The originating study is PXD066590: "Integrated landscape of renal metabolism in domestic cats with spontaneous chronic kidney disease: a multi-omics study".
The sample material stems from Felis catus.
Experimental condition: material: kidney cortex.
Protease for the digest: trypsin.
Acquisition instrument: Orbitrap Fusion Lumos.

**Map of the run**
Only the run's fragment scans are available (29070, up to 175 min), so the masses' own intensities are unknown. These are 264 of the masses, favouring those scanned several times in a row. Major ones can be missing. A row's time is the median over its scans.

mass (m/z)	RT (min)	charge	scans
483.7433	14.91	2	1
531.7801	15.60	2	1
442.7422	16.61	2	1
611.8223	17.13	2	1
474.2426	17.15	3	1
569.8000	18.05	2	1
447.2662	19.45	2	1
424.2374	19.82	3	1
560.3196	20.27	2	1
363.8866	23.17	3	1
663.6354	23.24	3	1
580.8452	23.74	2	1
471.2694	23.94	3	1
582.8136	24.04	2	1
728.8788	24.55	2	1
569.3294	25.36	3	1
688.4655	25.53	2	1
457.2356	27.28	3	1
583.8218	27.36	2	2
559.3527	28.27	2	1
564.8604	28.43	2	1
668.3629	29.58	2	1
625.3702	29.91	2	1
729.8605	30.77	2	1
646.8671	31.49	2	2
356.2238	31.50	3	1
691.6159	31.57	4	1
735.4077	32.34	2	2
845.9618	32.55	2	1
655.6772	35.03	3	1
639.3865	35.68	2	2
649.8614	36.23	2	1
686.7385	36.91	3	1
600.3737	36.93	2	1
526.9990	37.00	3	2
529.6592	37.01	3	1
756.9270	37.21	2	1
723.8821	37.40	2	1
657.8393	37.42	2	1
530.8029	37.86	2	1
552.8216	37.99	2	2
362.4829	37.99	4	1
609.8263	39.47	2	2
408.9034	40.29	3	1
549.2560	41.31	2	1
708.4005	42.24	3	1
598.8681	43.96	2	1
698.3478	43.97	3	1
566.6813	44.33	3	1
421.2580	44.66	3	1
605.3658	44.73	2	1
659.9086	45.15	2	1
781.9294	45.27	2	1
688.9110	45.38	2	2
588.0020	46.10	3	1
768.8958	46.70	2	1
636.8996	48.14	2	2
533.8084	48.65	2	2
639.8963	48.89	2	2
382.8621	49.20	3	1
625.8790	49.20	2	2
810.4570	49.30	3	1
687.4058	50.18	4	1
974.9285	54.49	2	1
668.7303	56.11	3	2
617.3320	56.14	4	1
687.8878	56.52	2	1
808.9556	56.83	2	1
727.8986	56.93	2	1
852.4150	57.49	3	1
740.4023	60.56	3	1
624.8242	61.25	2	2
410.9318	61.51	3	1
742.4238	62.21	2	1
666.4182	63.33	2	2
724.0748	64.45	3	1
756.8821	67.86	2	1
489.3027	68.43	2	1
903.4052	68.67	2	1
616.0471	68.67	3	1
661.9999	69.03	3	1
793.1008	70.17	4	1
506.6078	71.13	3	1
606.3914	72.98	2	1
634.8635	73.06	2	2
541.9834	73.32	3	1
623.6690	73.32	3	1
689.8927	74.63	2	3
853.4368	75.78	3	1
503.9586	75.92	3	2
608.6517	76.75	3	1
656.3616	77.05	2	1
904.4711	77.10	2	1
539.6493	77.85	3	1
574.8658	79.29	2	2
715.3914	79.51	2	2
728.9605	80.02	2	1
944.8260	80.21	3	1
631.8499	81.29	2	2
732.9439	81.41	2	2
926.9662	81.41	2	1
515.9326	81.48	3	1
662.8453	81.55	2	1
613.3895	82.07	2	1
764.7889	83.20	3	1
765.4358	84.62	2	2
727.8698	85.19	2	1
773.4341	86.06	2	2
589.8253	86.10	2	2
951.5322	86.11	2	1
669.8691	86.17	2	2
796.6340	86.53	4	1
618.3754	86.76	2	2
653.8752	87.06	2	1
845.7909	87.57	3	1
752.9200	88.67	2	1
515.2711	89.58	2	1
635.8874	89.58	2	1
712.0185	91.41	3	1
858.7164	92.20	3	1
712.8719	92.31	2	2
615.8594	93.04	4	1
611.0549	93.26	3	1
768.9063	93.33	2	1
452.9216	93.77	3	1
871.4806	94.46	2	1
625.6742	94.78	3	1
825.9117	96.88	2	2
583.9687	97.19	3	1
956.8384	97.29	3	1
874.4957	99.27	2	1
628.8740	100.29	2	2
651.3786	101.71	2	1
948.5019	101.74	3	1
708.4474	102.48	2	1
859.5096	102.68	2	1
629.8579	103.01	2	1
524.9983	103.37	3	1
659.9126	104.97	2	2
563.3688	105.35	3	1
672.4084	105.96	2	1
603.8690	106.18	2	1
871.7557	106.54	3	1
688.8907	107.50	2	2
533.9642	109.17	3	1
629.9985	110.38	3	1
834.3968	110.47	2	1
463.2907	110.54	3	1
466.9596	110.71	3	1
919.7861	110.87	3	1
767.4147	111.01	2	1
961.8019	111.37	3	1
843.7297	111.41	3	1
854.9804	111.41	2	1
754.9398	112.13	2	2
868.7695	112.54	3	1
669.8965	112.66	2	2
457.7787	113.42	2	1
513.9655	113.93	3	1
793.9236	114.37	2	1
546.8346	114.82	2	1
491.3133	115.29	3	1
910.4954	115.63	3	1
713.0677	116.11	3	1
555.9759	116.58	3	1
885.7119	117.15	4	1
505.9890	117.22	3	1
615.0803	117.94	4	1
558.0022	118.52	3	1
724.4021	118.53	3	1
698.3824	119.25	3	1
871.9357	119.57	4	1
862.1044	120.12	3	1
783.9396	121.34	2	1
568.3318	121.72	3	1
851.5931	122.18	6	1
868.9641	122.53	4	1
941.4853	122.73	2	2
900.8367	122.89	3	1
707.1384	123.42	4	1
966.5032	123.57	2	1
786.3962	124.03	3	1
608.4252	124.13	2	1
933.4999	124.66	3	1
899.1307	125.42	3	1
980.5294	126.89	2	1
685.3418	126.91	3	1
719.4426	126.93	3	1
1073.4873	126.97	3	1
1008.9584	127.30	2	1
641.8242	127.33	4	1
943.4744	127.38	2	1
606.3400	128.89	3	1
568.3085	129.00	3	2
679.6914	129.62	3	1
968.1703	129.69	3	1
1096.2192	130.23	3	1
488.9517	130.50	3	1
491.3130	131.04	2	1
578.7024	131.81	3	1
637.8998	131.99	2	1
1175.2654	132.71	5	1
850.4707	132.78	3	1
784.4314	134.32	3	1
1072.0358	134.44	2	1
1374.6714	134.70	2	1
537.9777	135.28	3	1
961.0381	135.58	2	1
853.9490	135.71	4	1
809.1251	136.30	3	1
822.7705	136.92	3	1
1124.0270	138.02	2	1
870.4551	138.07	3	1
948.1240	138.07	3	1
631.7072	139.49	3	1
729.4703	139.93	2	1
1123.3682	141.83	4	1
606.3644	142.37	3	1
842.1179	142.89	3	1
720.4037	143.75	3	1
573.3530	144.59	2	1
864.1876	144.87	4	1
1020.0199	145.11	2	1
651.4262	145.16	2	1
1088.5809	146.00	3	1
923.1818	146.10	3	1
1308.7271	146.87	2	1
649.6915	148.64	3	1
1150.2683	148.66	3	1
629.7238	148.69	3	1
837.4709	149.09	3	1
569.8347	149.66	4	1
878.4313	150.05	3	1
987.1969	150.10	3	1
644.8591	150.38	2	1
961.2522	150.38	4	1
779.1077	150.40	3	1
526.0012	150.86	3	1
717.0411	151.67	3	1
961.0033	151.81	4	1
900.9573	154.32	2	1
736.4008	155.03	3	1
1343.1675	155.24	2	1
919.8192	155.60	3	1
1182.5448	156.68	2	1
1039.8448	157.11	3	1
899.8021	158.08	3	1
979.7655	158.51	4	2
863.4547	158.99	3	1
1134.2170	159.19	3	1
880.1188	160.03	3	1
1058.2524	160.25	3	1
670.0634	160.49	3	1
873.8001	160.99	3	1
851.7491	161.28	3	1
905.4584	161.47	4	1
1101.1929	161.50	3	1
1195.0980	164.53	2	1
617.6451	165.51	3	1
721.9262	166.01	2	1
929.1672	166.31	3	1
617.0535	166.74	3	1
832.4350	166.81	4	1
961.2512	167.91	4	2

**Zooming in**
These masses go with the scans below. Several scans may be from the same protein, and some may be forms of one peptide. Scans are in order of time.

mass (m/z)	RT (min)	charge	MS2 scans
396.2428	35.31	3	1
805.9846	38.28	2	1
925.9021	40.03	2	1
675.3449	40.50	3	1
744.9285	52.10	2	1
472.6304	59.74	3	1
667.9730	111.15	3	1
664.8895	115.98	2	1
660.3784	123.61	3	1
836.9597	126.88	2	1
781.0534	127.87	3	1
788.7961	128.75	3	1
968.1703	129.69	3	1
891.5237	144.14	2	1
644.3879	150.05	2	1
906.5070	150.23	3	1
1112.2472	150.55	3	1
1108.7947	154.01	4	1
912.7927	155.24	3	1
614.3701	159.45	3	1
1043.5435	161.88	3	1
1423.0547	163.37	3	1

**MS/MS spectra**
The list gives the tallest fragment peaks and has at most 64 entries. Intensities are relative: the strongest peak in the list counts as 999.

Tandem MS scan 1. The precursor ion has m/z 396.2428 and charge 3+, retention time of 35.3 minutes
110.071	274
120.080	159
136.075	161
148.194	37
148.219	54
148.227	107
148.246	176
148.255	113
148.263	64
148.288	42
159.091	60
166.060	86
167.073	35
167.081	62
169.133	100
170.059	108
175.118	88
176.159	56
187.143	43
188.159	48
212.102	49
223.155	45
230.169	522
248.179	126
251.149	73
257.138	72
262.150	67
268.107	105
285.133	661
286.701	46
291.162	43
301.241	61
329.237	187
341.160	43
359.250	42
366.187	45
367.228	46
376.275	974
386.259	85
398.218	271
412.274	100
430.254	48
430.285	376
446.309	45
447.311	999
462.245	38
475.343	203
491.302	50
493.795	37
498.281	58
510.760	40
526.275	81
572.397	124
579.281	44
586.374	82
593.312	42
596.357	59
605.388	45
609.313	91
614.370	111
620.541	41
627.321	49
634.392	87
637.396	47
Leading candidate: FHIQTIAK(tmt) - almost certain, 99%
Annotated peaks:
mz,ion
376.275,y1
447.311,y2
285.133,b2
398.218,b3
526.275,b4
627.321,b5
359.250,y1-NH3
430.285,y2-NH3
609.313,b5-H2O
257.138,a2
498.281,a4
223.155,internal HI-CO
251.149,internal HI
110.071,imm(H)
120.080,imm(F)
230.169,cleaved tag

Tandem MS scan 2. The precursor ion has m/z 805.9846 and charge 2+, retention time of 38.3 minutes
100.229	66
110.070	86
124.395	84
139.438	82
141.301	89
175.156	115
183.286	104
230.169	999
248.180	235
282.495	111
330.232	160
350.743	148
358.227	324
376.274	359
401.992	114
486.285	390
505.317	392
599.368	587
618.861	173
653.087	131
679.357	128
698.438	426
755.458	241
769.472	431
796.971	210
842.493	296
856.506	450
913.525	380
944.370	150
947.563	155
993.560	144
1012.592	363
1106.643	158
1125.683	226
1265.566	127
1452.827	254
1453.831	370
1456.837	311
Leading candidate: (tmt)-QQLVASHLEK(tmt) - almost certain, 99%
Annotated peaks:
mz,ion
376.274,y1
505.317,y2
755.458,y4
842.493,y5
913.525,y6
1012.592,y7
1125.683,y8
358.227,b1
486.285,b2
599.368,b3
698.438,b4
769.472,b5
856.506,b6
993.560,b7
1106.643,b8
618.861,y9-NH3^2+
330.232,a1
796.971,precursor-H2O^2+
110.070,imm(H)
230.169,cleaved tag

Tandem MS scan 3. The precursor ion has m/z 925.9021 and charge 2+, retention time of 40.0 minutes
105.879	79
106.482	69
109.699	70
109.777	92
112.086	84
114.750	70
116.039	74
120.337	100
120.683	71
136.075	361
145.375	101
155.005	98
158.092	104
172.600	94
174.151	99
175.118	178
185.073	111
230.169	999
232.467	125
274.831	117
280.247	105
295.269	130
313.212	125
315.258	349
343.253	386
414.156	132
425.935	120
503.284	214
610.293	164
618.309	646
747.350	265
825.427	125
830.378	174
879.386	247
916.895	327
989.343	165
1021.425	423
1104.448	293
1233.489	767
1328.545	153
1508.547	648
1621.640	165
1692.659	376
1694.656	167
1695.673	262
Leading candidate: (tmt)-IC(cam)DEC(cam)NYGSYQGR - almost certain, 99%
Annotated peaks:
mz,ion
175.118,y1
610.293,y5
830.378,y7
1104.448,y9
1233.489,y10
1508.547,y12
343.253,b1
503.284,b2
618.309,b3
747.350,b4
1021.425,b6
1328.545,b9
158.092,y1-NH3
315.258,a1
916.895,precursor-H2O^2+
112.086,imm(R-NH3)
136.075,imm(Y)
230.169,cleaved tag

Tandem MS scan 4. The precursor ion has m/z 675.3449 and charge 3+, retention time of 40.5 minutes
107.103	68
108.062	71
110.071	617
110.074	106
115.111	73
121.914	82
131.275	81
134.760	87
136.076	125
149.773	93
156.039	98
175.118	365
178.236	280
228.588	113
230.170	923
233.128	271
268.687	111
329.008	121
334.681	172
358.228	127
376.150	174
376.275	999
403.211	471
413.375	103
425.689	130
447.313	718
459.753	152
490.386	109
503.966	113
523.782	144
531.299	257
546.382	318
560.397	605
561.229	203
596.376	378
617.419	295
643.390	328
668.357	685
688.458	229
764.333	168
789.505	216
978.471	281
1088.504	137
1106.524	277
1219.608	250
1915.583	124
Leading candidate: (tmt)-DSVHHLQTLMQSGADR - highly likely, 90%
Annotated peaks:
mz,ion
175.118,y1
764.333,y7
978.471,y9
1106.524,y10
1219.608,y11
531.299,b3
668.357,b4
334.681,b4^2+
403.211,b5^2+
459.753,b6^2+
523.782,b7^2+
1088.504,y10-H2O
110.071,imm(H)
230.170,cleaved tag

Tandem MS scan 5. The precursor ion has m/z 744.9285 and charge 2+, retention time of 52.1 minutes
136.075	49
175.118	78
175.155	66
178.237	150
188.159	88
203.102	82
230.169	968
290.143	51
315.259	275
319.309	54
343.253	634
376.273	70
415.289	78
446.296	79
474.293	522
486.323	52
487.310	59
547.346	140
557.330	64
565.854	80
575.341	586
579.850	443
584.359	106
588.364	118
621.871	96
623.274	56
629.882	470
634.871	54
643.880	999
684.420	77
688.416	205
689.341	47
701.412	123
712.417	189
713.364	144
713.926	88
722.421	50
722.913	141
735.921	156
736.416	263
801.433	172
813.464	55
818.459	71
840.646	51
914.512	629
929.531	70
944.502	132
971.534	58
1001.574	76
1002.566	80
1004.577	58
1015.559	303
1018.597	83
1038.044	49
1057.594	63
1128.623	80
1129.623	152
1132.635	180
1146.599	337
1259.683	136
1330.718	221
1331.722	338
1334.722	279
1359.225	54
Leading candidate: (tmt)-LMTPEK(tmt)QPS - almost certain, 99%
Annotated peaks:
mz,ion
203.102,y2
688.416,y4
914.512,y6
1015.559,y7
1146.599,y8
343.253,b1
474.293,b2
575.341,b3
801.433,b5
579.850,b6^2+
643.880,b7^2+
557.330,b3-H2O
634.871,b7-H2O^2+
315.259,a1
446.296,a2
547.346,a3
735.921,precursor-H2O^2+
736.416,precursor-NH3^2+
486.323,internal K(tmt)Q
584.359,internal PEK(tmt)
712.417,internal PEK(tmt)Q
230.169,cleaved tag

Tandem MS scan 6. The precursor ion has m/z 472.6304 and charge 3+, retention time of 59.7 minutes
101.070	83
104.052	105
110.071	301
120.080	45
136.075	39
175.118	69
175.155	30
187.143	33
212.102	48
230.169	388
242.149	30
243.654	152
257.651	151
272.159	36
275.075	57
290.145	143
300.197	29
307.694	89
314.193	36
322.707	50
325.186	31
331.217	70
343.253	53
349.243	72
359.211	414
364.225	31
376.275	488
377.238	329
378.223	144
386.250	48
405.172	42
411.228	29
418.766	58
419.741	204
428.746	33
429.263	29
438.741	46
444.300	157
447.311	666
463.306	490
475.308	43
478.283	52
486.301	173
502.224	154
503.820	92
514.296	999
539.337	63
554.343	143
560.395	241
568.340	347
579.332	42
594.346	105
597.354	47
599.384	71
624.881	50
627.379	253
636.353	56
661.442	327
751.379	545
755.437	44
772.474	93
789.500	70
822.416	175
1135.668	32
Relative to scan 1, the neutral mass is about 229.16 Da heavier. Shared peaks include that scan's y1 and y2. Shifted by that mass: that scan's b2 to 514.296, b3 to 627.379, b4 to 755.437.
Leading candidate: (tmt)-FHIQTIAK(tmt) - almost certain, 99%
Annotated peaks:
mz,ion
376.275,y1
447.311,y2
560.395,y3
661.442,y4
789.500,y5
377.238,b1
514.296,b2
257.651,b2^2+
627.379,b3
314.193,b3^2+
755.437,b4
378.223,b4^2+
428.746,b5^2+
772.474,y5-NH3
386.250,y5-H2O^2+
419.741,b5-H2O^2+
349.243,a1
486.301,a2
599.384,a3
242.149,internal IQ
101.070,imm(Q)
110.071,imm(H)
120.080,imm(F)
230.169,cleaved tag

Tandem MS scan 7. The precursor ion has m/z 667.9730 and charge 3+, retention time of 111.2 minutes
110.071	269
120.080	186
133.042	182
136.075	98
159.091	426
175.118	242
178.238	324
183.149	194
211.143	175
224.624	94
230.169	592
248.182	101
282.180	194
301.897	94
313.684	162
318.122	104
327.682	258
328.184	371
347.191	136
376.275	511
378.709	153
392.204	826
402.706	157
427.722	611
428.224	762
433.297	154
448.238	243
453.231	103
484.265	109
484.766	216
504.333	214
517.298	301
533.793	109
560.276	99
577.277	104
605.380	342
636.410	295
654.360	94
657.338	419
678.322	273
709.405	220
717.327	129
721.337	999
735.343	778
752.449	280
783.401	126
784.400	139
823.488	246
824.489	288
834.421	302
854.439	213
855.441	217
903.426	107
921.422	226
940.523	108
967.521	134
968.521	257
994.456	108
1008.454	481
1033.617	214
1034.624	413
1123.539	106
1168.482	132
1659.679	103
Leading candidate: (tmt)-AM(ox)ASDLC(cam)SWGTELC(cam)R - almost certain, 99%
Annotated peaks:
mz,ion
175.118,y1
577.277,y4
678.322,y5
735.343,y6
921.422,y7
1008.454,y8
1168.482,y9
448.238,b2
721.337,b5
834.421,b6
994.456,b7
318.122,y2-NH3
717.327,y6-H2O
657.338,b5-CH4SO
133.042,imm(C(cam))
159.091,imm(W)
230.169,cleaved tag

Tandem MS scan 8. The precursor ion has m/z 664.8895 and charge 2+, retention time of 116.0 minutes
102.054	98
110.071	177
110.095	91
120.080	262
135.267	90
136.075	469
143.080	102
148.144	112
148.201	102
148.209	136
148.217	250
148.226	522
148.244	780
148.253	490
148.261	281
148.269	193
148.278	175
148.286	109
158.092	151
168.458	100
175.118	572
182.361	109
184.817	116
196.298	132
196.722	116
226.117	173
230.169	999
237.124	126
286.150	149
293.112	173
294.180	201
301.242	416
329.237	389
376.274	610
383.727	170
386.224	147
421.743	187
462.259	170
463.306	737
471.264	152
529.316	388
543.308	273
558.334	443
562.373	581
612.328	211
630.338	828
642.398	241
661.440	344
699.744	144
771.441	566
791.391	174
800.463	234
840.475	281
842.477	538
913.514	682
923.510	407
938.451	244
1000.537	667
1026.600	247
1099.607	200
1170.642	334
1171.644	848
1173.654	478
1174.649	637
Leading candidate: (tmt)-VAELEAALQR - almost certain, 99%
Annotated peaks:
mz,ion
175.118,y1
558.334,y5
800.463,y7
1000.537,y9
329.237,b1
529.316,b3
642.398,b4
771.441,b5
842.477,b6
913.514,b7
1026.600,b8
158.092,y1-NH3
286.150,y2-NH3
301.242,a1
102.054,imm(E)
230.169,cleaved tag

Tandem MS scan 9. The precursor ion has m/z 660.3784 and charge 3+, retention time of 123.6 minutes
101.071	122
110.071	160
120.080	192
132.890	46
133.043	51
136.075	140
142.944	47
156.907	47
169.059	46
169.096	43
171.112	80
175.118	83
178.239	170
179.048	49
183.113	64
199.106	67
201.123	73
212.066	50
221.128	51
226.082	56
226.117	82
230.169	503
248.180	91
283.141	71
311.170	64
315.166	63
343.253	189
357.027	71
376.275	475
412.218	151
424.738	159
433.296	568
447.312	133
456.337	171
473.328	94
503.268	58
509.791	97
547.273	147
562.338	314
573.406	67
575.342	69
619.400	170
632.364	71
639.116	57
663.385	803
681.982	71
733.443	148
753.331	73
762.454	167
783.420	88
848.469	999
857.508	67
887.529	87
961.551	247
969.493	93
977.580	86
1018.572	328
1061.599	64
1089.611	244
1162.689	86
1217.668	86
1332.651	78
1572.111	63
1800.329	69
Leading candidate: (tmt)-ILYNDLGAQVTEGK(tmt) - almost certain, 99%
Annotated peaks:
mz,ion
376.275,y1
433.296,y2
562.338,y3
663.385,y4
762.454,y5
509.791,y8^2+
343.253,b1
456.337,b2
619.400,b3
733.443,b4
848.469,b5
961.551,b6
1018.572,b7
1089.611,b8
1217.668,b9
171.112,internal LG
183.113,internal VT-H2O
201.123,internal VT
101.071,imm(Q)
136.075,imm(Y)
230.169,cleaved tag

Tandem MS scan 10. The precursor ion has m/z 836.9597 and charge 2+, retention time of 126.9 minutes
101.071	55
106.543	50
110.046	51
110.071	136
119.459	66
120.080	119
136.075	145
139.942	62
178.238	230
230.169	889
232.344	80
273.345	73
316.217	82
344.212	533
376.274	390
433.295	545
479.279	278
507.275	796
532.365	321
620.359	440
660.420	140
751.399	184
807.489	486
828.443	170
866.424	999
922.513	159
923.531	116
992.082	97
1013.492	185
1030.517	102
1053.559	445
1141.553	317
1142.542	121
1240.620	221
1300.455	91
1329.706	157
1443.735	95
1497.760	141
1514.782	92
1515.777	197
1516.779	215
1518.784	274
Leading candidate: (tmt)-NYIMDFQVGK(tmt) - almost certain, 99%
Annotated peaks:
mz,ion
376.274,y1
433.295,y2
532.365,y3
660.420,y4
807.489,y5
922.513,y6
1053.559,y7
1329.706,y9
344.212,b1
507.275,b2
620.359,b3
751.399,b4
866.424,b5
1013.492,b6
1141.553,b7
1240.620,b8
316.217,a1
479.279,a2
828.443,precursor-NH3^2+
101.071,imm(Q)
120.080,imm(F)
136.075,imm(Y)
230.169,cleaved tag

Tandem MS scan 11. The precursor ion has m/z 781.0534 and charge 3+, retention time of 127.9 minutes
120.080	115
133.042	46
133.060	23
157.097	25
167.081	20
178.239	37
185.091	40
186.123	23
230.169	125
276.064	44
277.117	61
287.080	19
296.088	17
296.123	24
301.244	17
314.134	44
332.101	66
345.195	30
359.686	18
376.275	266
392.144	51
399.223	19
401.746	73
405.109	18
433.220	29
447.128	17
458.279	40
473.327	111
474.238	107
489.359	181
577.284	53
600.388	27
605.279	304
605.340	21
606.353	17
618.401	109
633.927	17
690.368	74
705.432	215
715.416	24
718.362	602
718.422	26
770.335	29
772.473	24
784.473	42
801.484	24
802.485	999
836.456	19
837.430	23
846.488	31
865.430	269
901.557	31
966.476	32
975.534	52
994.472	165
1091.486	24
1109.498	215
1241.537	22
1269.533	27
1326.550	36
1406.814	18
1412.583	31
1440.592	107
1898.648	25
Leading candidate: (tmt)-DEMIFEDC(cam)GNVPSEIK(tmt) - almost certain, 99%
Annotated peaks:
mz,ion
376.275,y1
489.359,y2
618.401,y3
705.432,y4
802.485,y5
401.746,y5^2+
901.557,y6
345.195,b1
474.238,b2
605.279,b3
718.362,b4
865.430,b5
994.472,b6
1109.498,b7
1269.533,b8
1326.550,b9
1440.592,b10
600.388,y3-H2O
784.473,y5-H2O
1091.486,b7-H2O
577.284,a3
690.368,a4
837.430,a5
966.476,a6
1241.537,a8
157.097,internal PS-CO
167.081,internal PS-H2O
185.091,internal PS
276.064,internal DC(cam)
277.117,internal FE
296.123,internal PSE-H2O
314.134,internal PSE
332.101,internal C(cam)GN
392.144,internal FED
405.109,internal EDC(cam)
447.128,internal DC(cam)GN
120.080,imm(F)
133.042,imm(C(cam))
230.169,cleaved tag

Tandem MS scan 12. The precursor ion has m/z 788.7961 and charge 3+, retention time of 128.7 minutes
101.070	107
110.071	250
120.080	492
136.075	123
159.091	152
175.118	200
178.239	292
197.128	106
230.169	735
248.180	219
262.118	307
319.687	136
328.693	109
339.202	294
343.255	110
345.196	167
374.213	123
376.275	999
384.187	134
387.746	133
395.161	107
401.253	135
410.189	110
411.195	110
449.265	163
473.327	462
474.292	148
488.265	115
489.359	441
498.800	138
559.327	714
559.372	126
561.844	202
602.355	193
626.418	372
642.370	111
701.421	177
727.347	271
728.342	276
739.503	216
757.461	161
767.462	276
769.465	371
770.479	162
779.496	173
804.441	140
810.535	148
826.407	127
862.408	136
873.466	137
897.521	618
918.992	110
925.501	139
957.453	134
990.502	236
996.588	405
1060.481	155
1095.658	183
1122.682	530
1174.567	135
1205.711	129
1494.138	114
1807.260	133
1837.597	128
Leading candidate: (tmt)-DITPLQVVM(ox)PNTALHLK(tmt) - almost certain, 99%
Annotated peaks:
mz,ion
376.275,y1
489.359,y2
626.418,y3
739.503,y4
810.535,y5
1122.682,y8
561.844,y8^2+
345.196,b1
559.327,b3
769.465,b5
897.521,b6
996.588,b7
1095.658,b8
1205.711,y9-CH4SO
767.462,precursor-CH4SO^3+
339.202,internal PLQ
384.187,internal PNTA
101.070,imm(Q)
110.071,imm(H)
230.169,cleaved tag

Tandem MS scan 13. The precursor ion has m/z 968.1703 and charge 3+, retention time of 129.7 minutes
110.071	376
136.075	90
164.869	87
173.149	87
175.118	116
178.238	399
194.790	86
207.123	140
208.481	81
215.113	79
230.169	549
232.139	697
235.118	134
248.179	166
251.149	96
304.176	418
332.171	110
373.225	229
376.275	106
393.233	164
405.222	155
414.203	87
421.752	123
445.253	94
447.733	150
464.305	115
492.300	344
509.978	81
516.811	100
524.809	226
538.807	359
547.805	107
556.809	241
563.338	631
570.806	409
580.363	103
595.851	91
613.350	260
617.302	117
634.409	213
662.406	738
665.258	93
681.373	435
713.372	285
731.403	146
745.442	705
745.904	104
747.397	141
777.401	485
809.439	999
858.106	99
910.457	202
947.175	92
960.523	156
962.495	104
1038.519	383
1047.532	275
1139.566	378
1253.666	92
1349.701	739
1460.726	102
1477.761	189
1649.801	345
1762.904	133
Leading candidate: (tmt)-YVAVM(ox)PPHIGDQPLTGAYSVTLDGR - almost certain, 99%
Annotated peaks:
mz,ion
175.118,y1
232.139,y2
747.397,y7
910.457,y8
1038.519,y10
1139.566,y11
1349.701,y13
1477.761,y14
1649.801,y16
1762.904,y17
1047.532,y20^2+
393.233,b1
492.300,b2
563.338,b3
662.406,b4
809.439,b5
570.806,b8^2+
713.372,b11^2+
777.401,b12^2+
215.113,y2-NH3
1460.726,y14-NH3
745.442,b5-CH4SO
464.305,a2
634.409,a4
962.495,precursor-NH3^3+
207.123,internal PH-CO
235.118,internal PH
251.149,internal HI
332.171,internal PPH
405.222,internal PHIG
445.253,internal PPHI
617.302,internal PPHIGD
110.071,imm(H)
136.075,imm(Y)
230.169,cleaved tag

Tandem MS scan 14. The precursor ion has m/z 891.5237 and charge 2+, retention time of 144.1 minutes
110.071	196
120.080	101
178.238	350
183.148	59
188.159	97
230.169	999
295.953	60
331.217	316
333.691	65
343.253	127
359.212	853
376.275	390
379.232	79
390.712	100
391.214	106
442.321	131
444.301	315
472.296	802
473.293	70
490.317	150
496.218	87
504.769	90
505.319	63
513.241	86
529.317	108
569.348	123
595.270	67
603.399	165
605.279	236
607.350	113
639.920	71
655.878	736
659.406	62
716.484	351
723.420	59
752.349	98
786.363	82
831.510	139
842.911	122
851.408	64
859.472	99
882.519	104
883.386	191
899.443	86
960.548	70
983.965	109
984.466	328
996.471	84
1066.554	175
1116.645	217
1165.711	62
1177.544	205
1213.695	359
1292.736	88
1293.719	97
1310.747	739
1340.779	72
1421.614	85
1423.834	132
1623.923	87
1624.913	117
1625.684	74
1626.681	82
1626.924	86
Leading candidate: (tmt)-ELPPGVEDLLNK(tmt) - almost certain, 99%
Annotated peaks:
mz,ion
376.275,y1
490.317,y2
603.399,y3
716.484,y4
831.510,y5
960.548,y6
1116.645,y8
1213.695,y9
607.350,y9^2+
1310.747,y10
655.878,y10^2+
1423.834,y11
359.212,b1
472.296,b2
569.348,b3
723.420,b5
1066.554,b8
1292.736,b10
473.293,y2-NH3
1293.719,y10-NH3
331.217,a1
444.301,a2
882.519,precursor-H2O^2+
595.270,internal PPGVED
230.169,cleaved tag

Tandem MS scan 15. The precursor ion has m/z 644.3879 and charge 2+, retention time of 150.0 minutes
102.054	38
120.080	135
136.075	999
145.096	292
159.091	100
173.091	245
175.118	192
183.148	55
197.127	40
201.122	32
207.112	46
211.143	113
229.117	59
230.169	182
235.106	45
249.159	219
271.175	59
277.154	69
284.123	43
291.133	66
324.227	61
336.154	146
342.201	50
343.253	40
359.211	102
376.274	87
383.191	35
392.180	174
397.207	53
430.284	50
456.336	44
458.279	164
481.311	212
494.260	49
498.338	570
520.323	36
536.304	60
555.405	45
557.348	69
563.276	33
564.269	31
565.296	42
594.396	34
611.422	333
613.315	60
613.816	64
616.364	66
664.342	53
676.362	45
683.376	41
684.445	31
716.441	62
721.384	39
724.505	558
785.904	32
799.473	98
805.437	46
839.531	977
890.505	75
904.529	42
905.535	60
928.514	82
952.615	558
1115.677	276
Leading candidate: TAYLDLLPLIR - almost certain, 99%
Annotated peaks:
mz,ion
175.118,y1
498.338,y4
611.422,y5
724.505,y6
839.531,y7
952.615,y8
1115.677,y9
173.091,b2
336.154,b3
564.269,b5
271.175,y2-NH3
481.311,y4-NH3
594.396,y5-NH3
145.096,a2
183.148,internal LP-CO
201.122,internal LD-CO
207.112,internal AY-CO
211.143,internal LP
229.117,internal LD
235.106,internal AY
249.159,internal YL-CO
277.154,internal YL
324.227,internal LLP
342.201,internal LDL
392.180,internal YLD
136.075,imm(Y)

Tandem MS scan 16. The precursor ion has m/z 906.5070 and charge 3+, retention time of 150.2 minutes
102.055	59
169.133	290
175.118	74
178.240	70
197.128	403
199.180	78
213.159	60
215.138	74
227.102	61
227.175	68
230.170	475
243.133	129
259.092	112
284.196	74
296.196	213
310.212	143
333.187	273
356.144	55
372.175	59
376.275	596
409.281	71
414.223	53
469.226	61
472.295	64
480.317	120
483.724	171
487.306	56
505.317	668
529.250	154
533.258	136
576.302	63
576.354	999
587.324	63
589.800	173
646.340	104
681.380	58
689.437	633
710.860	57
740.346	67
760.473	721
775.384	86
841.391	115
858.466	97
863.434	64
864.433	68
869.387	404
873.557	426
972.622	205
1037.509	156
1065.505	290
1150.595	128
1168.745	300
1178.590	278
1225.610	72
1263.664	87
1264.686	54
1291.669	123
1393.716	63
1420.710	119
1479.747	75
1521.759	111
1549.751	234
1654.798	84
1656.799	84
Leading candidate: AWRDPNEPVLLEEPVVLALAEK(tmt) - almost certain, 99%
Annotated peaks:
mz,ion
376.275,y1
505.317,y2
576.354,y3
689.437,y4
760.473,y5
873.557,y6
972.622,y7
1168.745,y9
414.223,b3
529.250,b4
740.346,b6
869.387,b7
483.724,b8^2+
1065.505,b9
533.258,b9^2+
1178.590,b10
589.800,b10^2+
1291.669,b11
646.340,b11^2+
1420.710,b12
710.860,b12^2+
1549.751,b13
775.384,b13^2+
487.306,y2-H2O
864.433,b15-H2O^2+
841.391,a7
1037.509,a9
1150.595,a10
1521.759,a13
169.133,internal PV-CO
197.128,internal PV
199.180,internal LL-CO
213.159,internal VL
215.138,internal LE-CO
227.102,internal EP
227.175,internal LL
243.133,internal LE
259.092,internal EE
284.196,internal VLA
296.196,internal PVV
310.212,internal PVL
356.144,internal EEP
372.175,internal LEE
409.281,internal PVVL
469.226,internal LEEP
480.317,internal PVVLA
681.380,internal PVLLEE
102.055,imm(E)
230.170,cleaved tag

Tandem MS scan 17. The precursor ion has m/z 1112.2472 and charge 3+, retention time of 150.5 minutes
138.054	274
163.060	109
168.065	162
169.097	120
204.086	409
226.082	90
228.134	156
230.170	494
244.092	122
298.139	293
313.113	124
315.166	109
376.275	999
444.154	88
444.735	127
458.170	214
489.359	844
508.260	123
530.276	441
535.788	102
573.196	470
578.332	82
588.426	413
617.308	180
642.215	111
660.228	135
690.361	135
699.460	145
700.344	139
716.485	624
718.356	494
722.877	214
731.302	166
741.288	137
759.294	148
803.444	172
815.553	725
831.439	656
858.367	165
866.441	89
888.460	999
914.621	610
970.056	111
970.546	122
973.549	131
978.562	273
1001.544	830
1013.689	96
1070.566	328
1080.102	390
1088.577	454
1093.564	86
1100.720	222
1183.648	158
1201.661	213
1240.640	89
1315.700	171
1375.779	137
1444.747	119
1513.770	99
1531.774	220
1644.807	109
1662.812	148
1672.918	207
Leading candidate: (tmt)-GQDSTLGLSLNESMPAEC(cam)DSVVVQVLK(tmt) - almost certain, 99%
Annotated peaks:
mz,ion
376.275,y1
489.359,y2
588.426,y3
716.485,y4
815.553,y5
914.621,y6
1013.689,y7
1100.720,y8
1375.779,y10
1672.918,y13
530.276,b3
617.308,b4
718.356,b5
831.439,b6
888.460,b7
1001.544,b8
1088.577,b9
1201.661,b10
1315.700,b11
1444.747,b12
1531.774,b13
1662.812,b14
699.460,y4-NH3
700.344,b5-H2O
1070.566,b9-H2O
1183.648,b10-H2O
1513.770,b13-H2O
1644.807,b14-H2O
690.361,a5
803.444,a6
973.549,a8
169.097,internal PA
228.134,internal LN
244.092,internal QD
298.139,internal PAE
315.166,internal SLN
458.170,internal PAEC(cam)
573.196,internal PAEC(cam)D
660.228,internal PAEC(cam)DS
230.170,cleaved tag

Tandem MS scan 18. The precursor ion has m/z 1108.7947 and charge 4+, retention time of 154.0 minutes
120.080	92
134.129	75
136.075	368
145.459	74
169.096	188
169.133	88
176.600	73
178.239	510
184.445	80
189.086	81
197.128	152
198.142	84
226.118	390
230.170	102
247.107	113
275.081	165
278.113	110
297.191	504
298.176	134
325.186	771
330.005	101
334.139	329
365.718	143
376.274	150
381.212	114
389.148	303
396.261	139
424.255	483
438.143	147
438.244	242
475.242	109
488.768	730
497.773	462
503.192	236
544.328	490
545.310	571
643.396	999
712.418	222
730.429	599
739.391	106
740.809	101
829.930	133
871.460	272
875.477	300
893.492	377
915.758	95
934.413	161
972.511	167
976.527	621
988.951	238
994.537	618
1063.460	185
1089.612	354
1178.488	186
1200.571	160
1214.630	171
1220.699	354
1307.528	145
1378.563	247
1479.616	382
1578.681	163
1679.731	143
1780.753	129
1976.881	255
Leading candidate: (tmt)-ATAAVSYTLLYNC(cam)LDFPAGVVPVTTVTAEDEAQMEHYR - highly likely, 90%
Annotated peaks:
mz,ion
475.242,y3
934.413,y7
1063.460,y8
1178.488,y9
1307.528,y10
1378.563,y11
1479.616,y12
1578.681,y13
1679.731,y14
1976.881,y17
988.951,y17^2+
1200.571,y22^2+
544.328,b4
643.396,b5
730.429,b6
893.492,b7
994.537,b8
1220.699,b10
712.418,b6-H2O
875.477,b7-H2O
976.527,b8-H2O
1089.612,b9-H2O
169.096,internal PA
169.133,internal VP-CO
197.128,internal VP
226.118,internal PAG
275.081,internal NC(cam)
278.113,internal YN
298.176,internal PVT
325.186,internal PAGV
389.148,internal C(cam)LD
424.255,internal PAGVV
438.143,internal YNC(cam)
503.192,internal NC(cam)LD
120.080,imm(F)
136.075,imm(Y)
230.170,cleaved tag

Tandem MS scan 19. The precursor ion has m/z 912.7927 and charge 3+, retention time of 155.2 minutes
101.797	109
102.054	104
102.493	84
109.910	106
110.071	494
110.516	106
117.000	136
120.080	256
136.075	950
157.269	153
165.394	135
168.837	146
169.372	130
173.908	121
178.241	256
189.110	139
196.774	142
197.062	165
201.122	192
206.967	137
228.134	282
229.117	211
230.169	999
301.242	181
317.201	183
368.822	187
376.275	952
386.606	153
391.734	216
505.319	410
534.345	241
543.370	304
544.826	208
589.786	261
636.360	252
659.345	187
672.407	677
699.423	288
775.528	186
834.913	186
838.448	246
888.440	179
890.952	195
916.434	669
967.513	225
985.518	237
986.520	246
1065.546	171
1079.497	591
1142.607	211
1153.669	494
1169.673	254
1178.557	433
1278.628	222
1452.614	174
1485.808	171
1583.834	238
Leading candidate: unknown

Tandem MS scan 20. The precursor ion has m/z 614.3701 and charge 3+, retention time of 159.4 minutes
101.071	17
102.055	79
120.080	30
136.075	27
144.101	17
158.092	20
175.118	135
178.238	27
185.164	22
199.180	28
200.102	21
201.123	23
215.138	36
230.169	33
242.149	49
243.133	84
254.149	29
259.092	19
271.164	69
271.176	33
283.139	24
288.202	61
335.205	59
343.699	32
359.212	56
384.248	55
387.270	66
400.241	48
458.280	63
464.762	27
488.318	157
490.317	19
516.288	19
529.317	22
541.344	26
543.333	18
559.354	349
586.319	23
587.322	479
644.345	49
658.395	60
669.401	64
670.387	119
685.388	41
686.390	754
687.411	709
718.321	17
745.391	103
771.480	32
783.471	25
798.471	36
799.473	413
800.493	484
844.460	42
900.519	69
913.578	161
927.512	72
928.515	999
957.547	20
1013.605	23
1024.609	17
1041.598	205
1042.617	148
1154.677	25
Leading candidate: (tmt)-EVEVLEIIQATVIR - almost certain, 99%
Annotated peaks:
mz,ion
175.118,y1
288.202,y2
387.270,y3
488.318,y4
559.354,y5
687.411,y6
800.493,y7
913.578,y8
1042.617,y9
359.212,b1
458.280,b2
587.322,b3
686.390,b4
799.473,b5
928.515,b6
1041.598,b7
1154.677,b8
158.092,y1-NH3
271.176,y2-NH3
541.344,y5-H2O
669.401,y6-H2O
670.387,y6-NH3
335.205,y6-H2O^2+
783.471,y7-NH3
1024.609,y9-H2O
658.395,a4
771.480,a5
900.519,a6
1013.605,a7
200.102,internal QA
201.123,internal TV
215.138,internal LE-CO
242.149,internal IQ
243.133,internal LE
101.071,imm(Q)
102.055,imm(E)
230.169,cleaved tag

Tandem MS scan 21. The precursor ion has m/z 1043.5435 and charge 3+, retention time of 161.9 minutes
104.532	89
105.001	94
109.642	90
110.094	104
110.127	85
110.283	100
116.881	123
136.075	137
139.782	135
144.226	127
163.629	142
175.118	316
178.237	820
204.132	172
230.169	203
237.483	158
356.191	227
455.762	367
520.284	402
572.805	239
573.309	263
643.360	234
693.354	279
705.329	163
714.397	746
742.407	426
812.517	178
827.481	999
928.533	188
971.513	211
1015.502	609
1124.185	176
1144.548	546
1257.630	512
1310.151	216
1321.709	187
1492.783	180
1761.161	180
Leading candidate: (tmt)-ADLNAITESSTALQNLIEGSEPVLEER - highly likely, 90%
Annotated peaks:
mz,ion
175.118,y1
742.407,y6
1015.502,y9
1144.548,y10
1257.630,y11
643.360,b4
714.397,b5
827.481,b6
928.533,b7
356.191,internal LQN
230.169,cleaved tag

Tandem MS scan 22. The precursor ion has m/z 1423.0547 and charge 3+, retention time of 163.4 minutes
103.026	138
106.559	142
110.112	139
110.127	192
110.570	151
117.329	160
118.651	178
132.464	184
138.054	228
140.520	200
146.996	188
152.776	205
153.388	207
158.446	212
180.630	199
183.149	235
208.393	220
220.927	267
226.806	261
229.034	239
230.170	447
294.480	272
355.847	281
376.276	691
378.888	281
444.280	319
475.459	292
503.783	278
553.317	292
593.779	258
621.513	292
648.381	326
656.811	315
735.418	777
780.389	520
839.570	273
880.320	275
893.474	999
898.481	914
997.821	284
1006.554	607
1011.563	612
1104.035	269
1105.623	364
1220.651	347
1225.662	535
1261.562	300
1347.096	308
Leading candidate: (tmt)-YNC(cam)LLLVDSVASLC(cam)GTPIYMDQQGIDVLYSGSQK(tmt) as its M+1 isotope - highly likely, 85%
Annotated peaks:
mz,ion
376.276,y1
648.381,y4
735.418,y5
898.481,y6
1011.563,y7
1225.662,y9
780.389,b4
893.474,b5
1006.554,b6
1105.623,b7
1220.651,b8
230.170,cleaved tag

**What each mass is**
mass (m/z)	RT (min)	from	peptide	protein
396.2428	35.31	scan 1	FHIQTIAK(tmt)	ACOX2
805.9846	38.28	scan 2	(tmt)-QQLVASHLEK(tmt)	DCTN2
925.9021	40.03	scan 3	(tmt)-IC(cam)DEC(cam)NYGSYQGR	PHF5A
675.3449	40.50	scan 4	(tmt)-DSVHHLQTLMQSGADR	ACOX2
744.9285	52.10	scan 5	(tmt)-LMTPEK(tmt)QPS	FAAH
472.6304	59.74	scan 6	(tmt)-FHIQTIAK(tmt)	ACOX2
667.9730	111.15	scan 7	(tmt)-AM(ox)ASDLC(cam)SWGTELC(cam)R	ACOX2
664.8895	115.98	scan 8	(tmt)-VAELEAALQR	KRT8 (or a close relative)
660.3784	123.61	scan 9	(tmt)-ILYNDLGAQVTEGK(tmt)	UTRN
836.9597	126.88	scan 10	(tmt)-NYIMDFQVGK(tmt)	RBP1
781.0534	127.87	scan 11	(tmt)-DEMIFEDC(cam)GNVPSEIK(tmt)	ATP1B1
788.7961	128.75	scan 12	(tmt)-DITPLQVVM(ox)PNTALHLK(tmt)	MVP
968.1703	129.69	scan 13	(tmt)-YVAVM(ox)PPHIGDQPLTGAYSVTLDGR	BLVRB
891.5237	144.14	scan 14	(tmt)-ELPPGVEDLLNK(tmt)	MVP
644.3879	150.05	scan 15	TAYLDLLPLIR	ACOX2
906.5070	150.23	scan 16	AWRDPNEPVLLEEPVVLALAEK(tmt)	AKR1A1
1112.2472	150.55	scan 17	(tmt)-GQDSTLGLSLNESMPAEC(cam)DSVVVQVLK(tmt)	FAAH
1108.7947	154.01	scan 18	(tmt)-ATAAVSYTLLYNC(cam)LDFPAGVVPVTTVTAEDEAQMEHYR	FAAH
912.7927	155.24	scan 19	unlabelled	-
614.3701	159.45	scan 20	(tmt)-EVEVLEIIQATVIR	MVP
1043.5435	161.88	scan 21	(tmt)-ADLNAITESSTALQNLIEGSEPVLEER	UTRN
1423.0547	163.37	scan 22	(tmt)-YNC(cam)LLLVDSVASLC(cam)GTPIYMDQQGIDVLYSGSQK(tmt) as its M+1 isotope	AGXT

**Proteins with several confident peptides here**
- Scans 1, 4, 6, 7 and 15: 4 peptides of Acyl-coenzyme A oxidase (ACOX2, A0ABI7YSE2). These scans cover residues 85-92, 395-409, 513-528 and 607-617 of its 681 residues.
- Scans 5, 17 and 18: 3 peptides of fatty acid amide hydrolase (FAAH, A0ABI8A8D0). These scans cover residues 234-260, 572-609 and 656-664 of its 664 residues.
- Scans 9 and 21: 2 peptides of Utrophin (UTRN, A0ABI7X2K6). These scans cover residues 1526-1539 and 1602-1628 of its 3436 residues.
- Scans 12, 14 and 20: 3 peptides of Major vault protein (MVP, A0ABI7ZBV4). These scans cover residues 108-124, 156-169 and 418-429 of its 890 residues.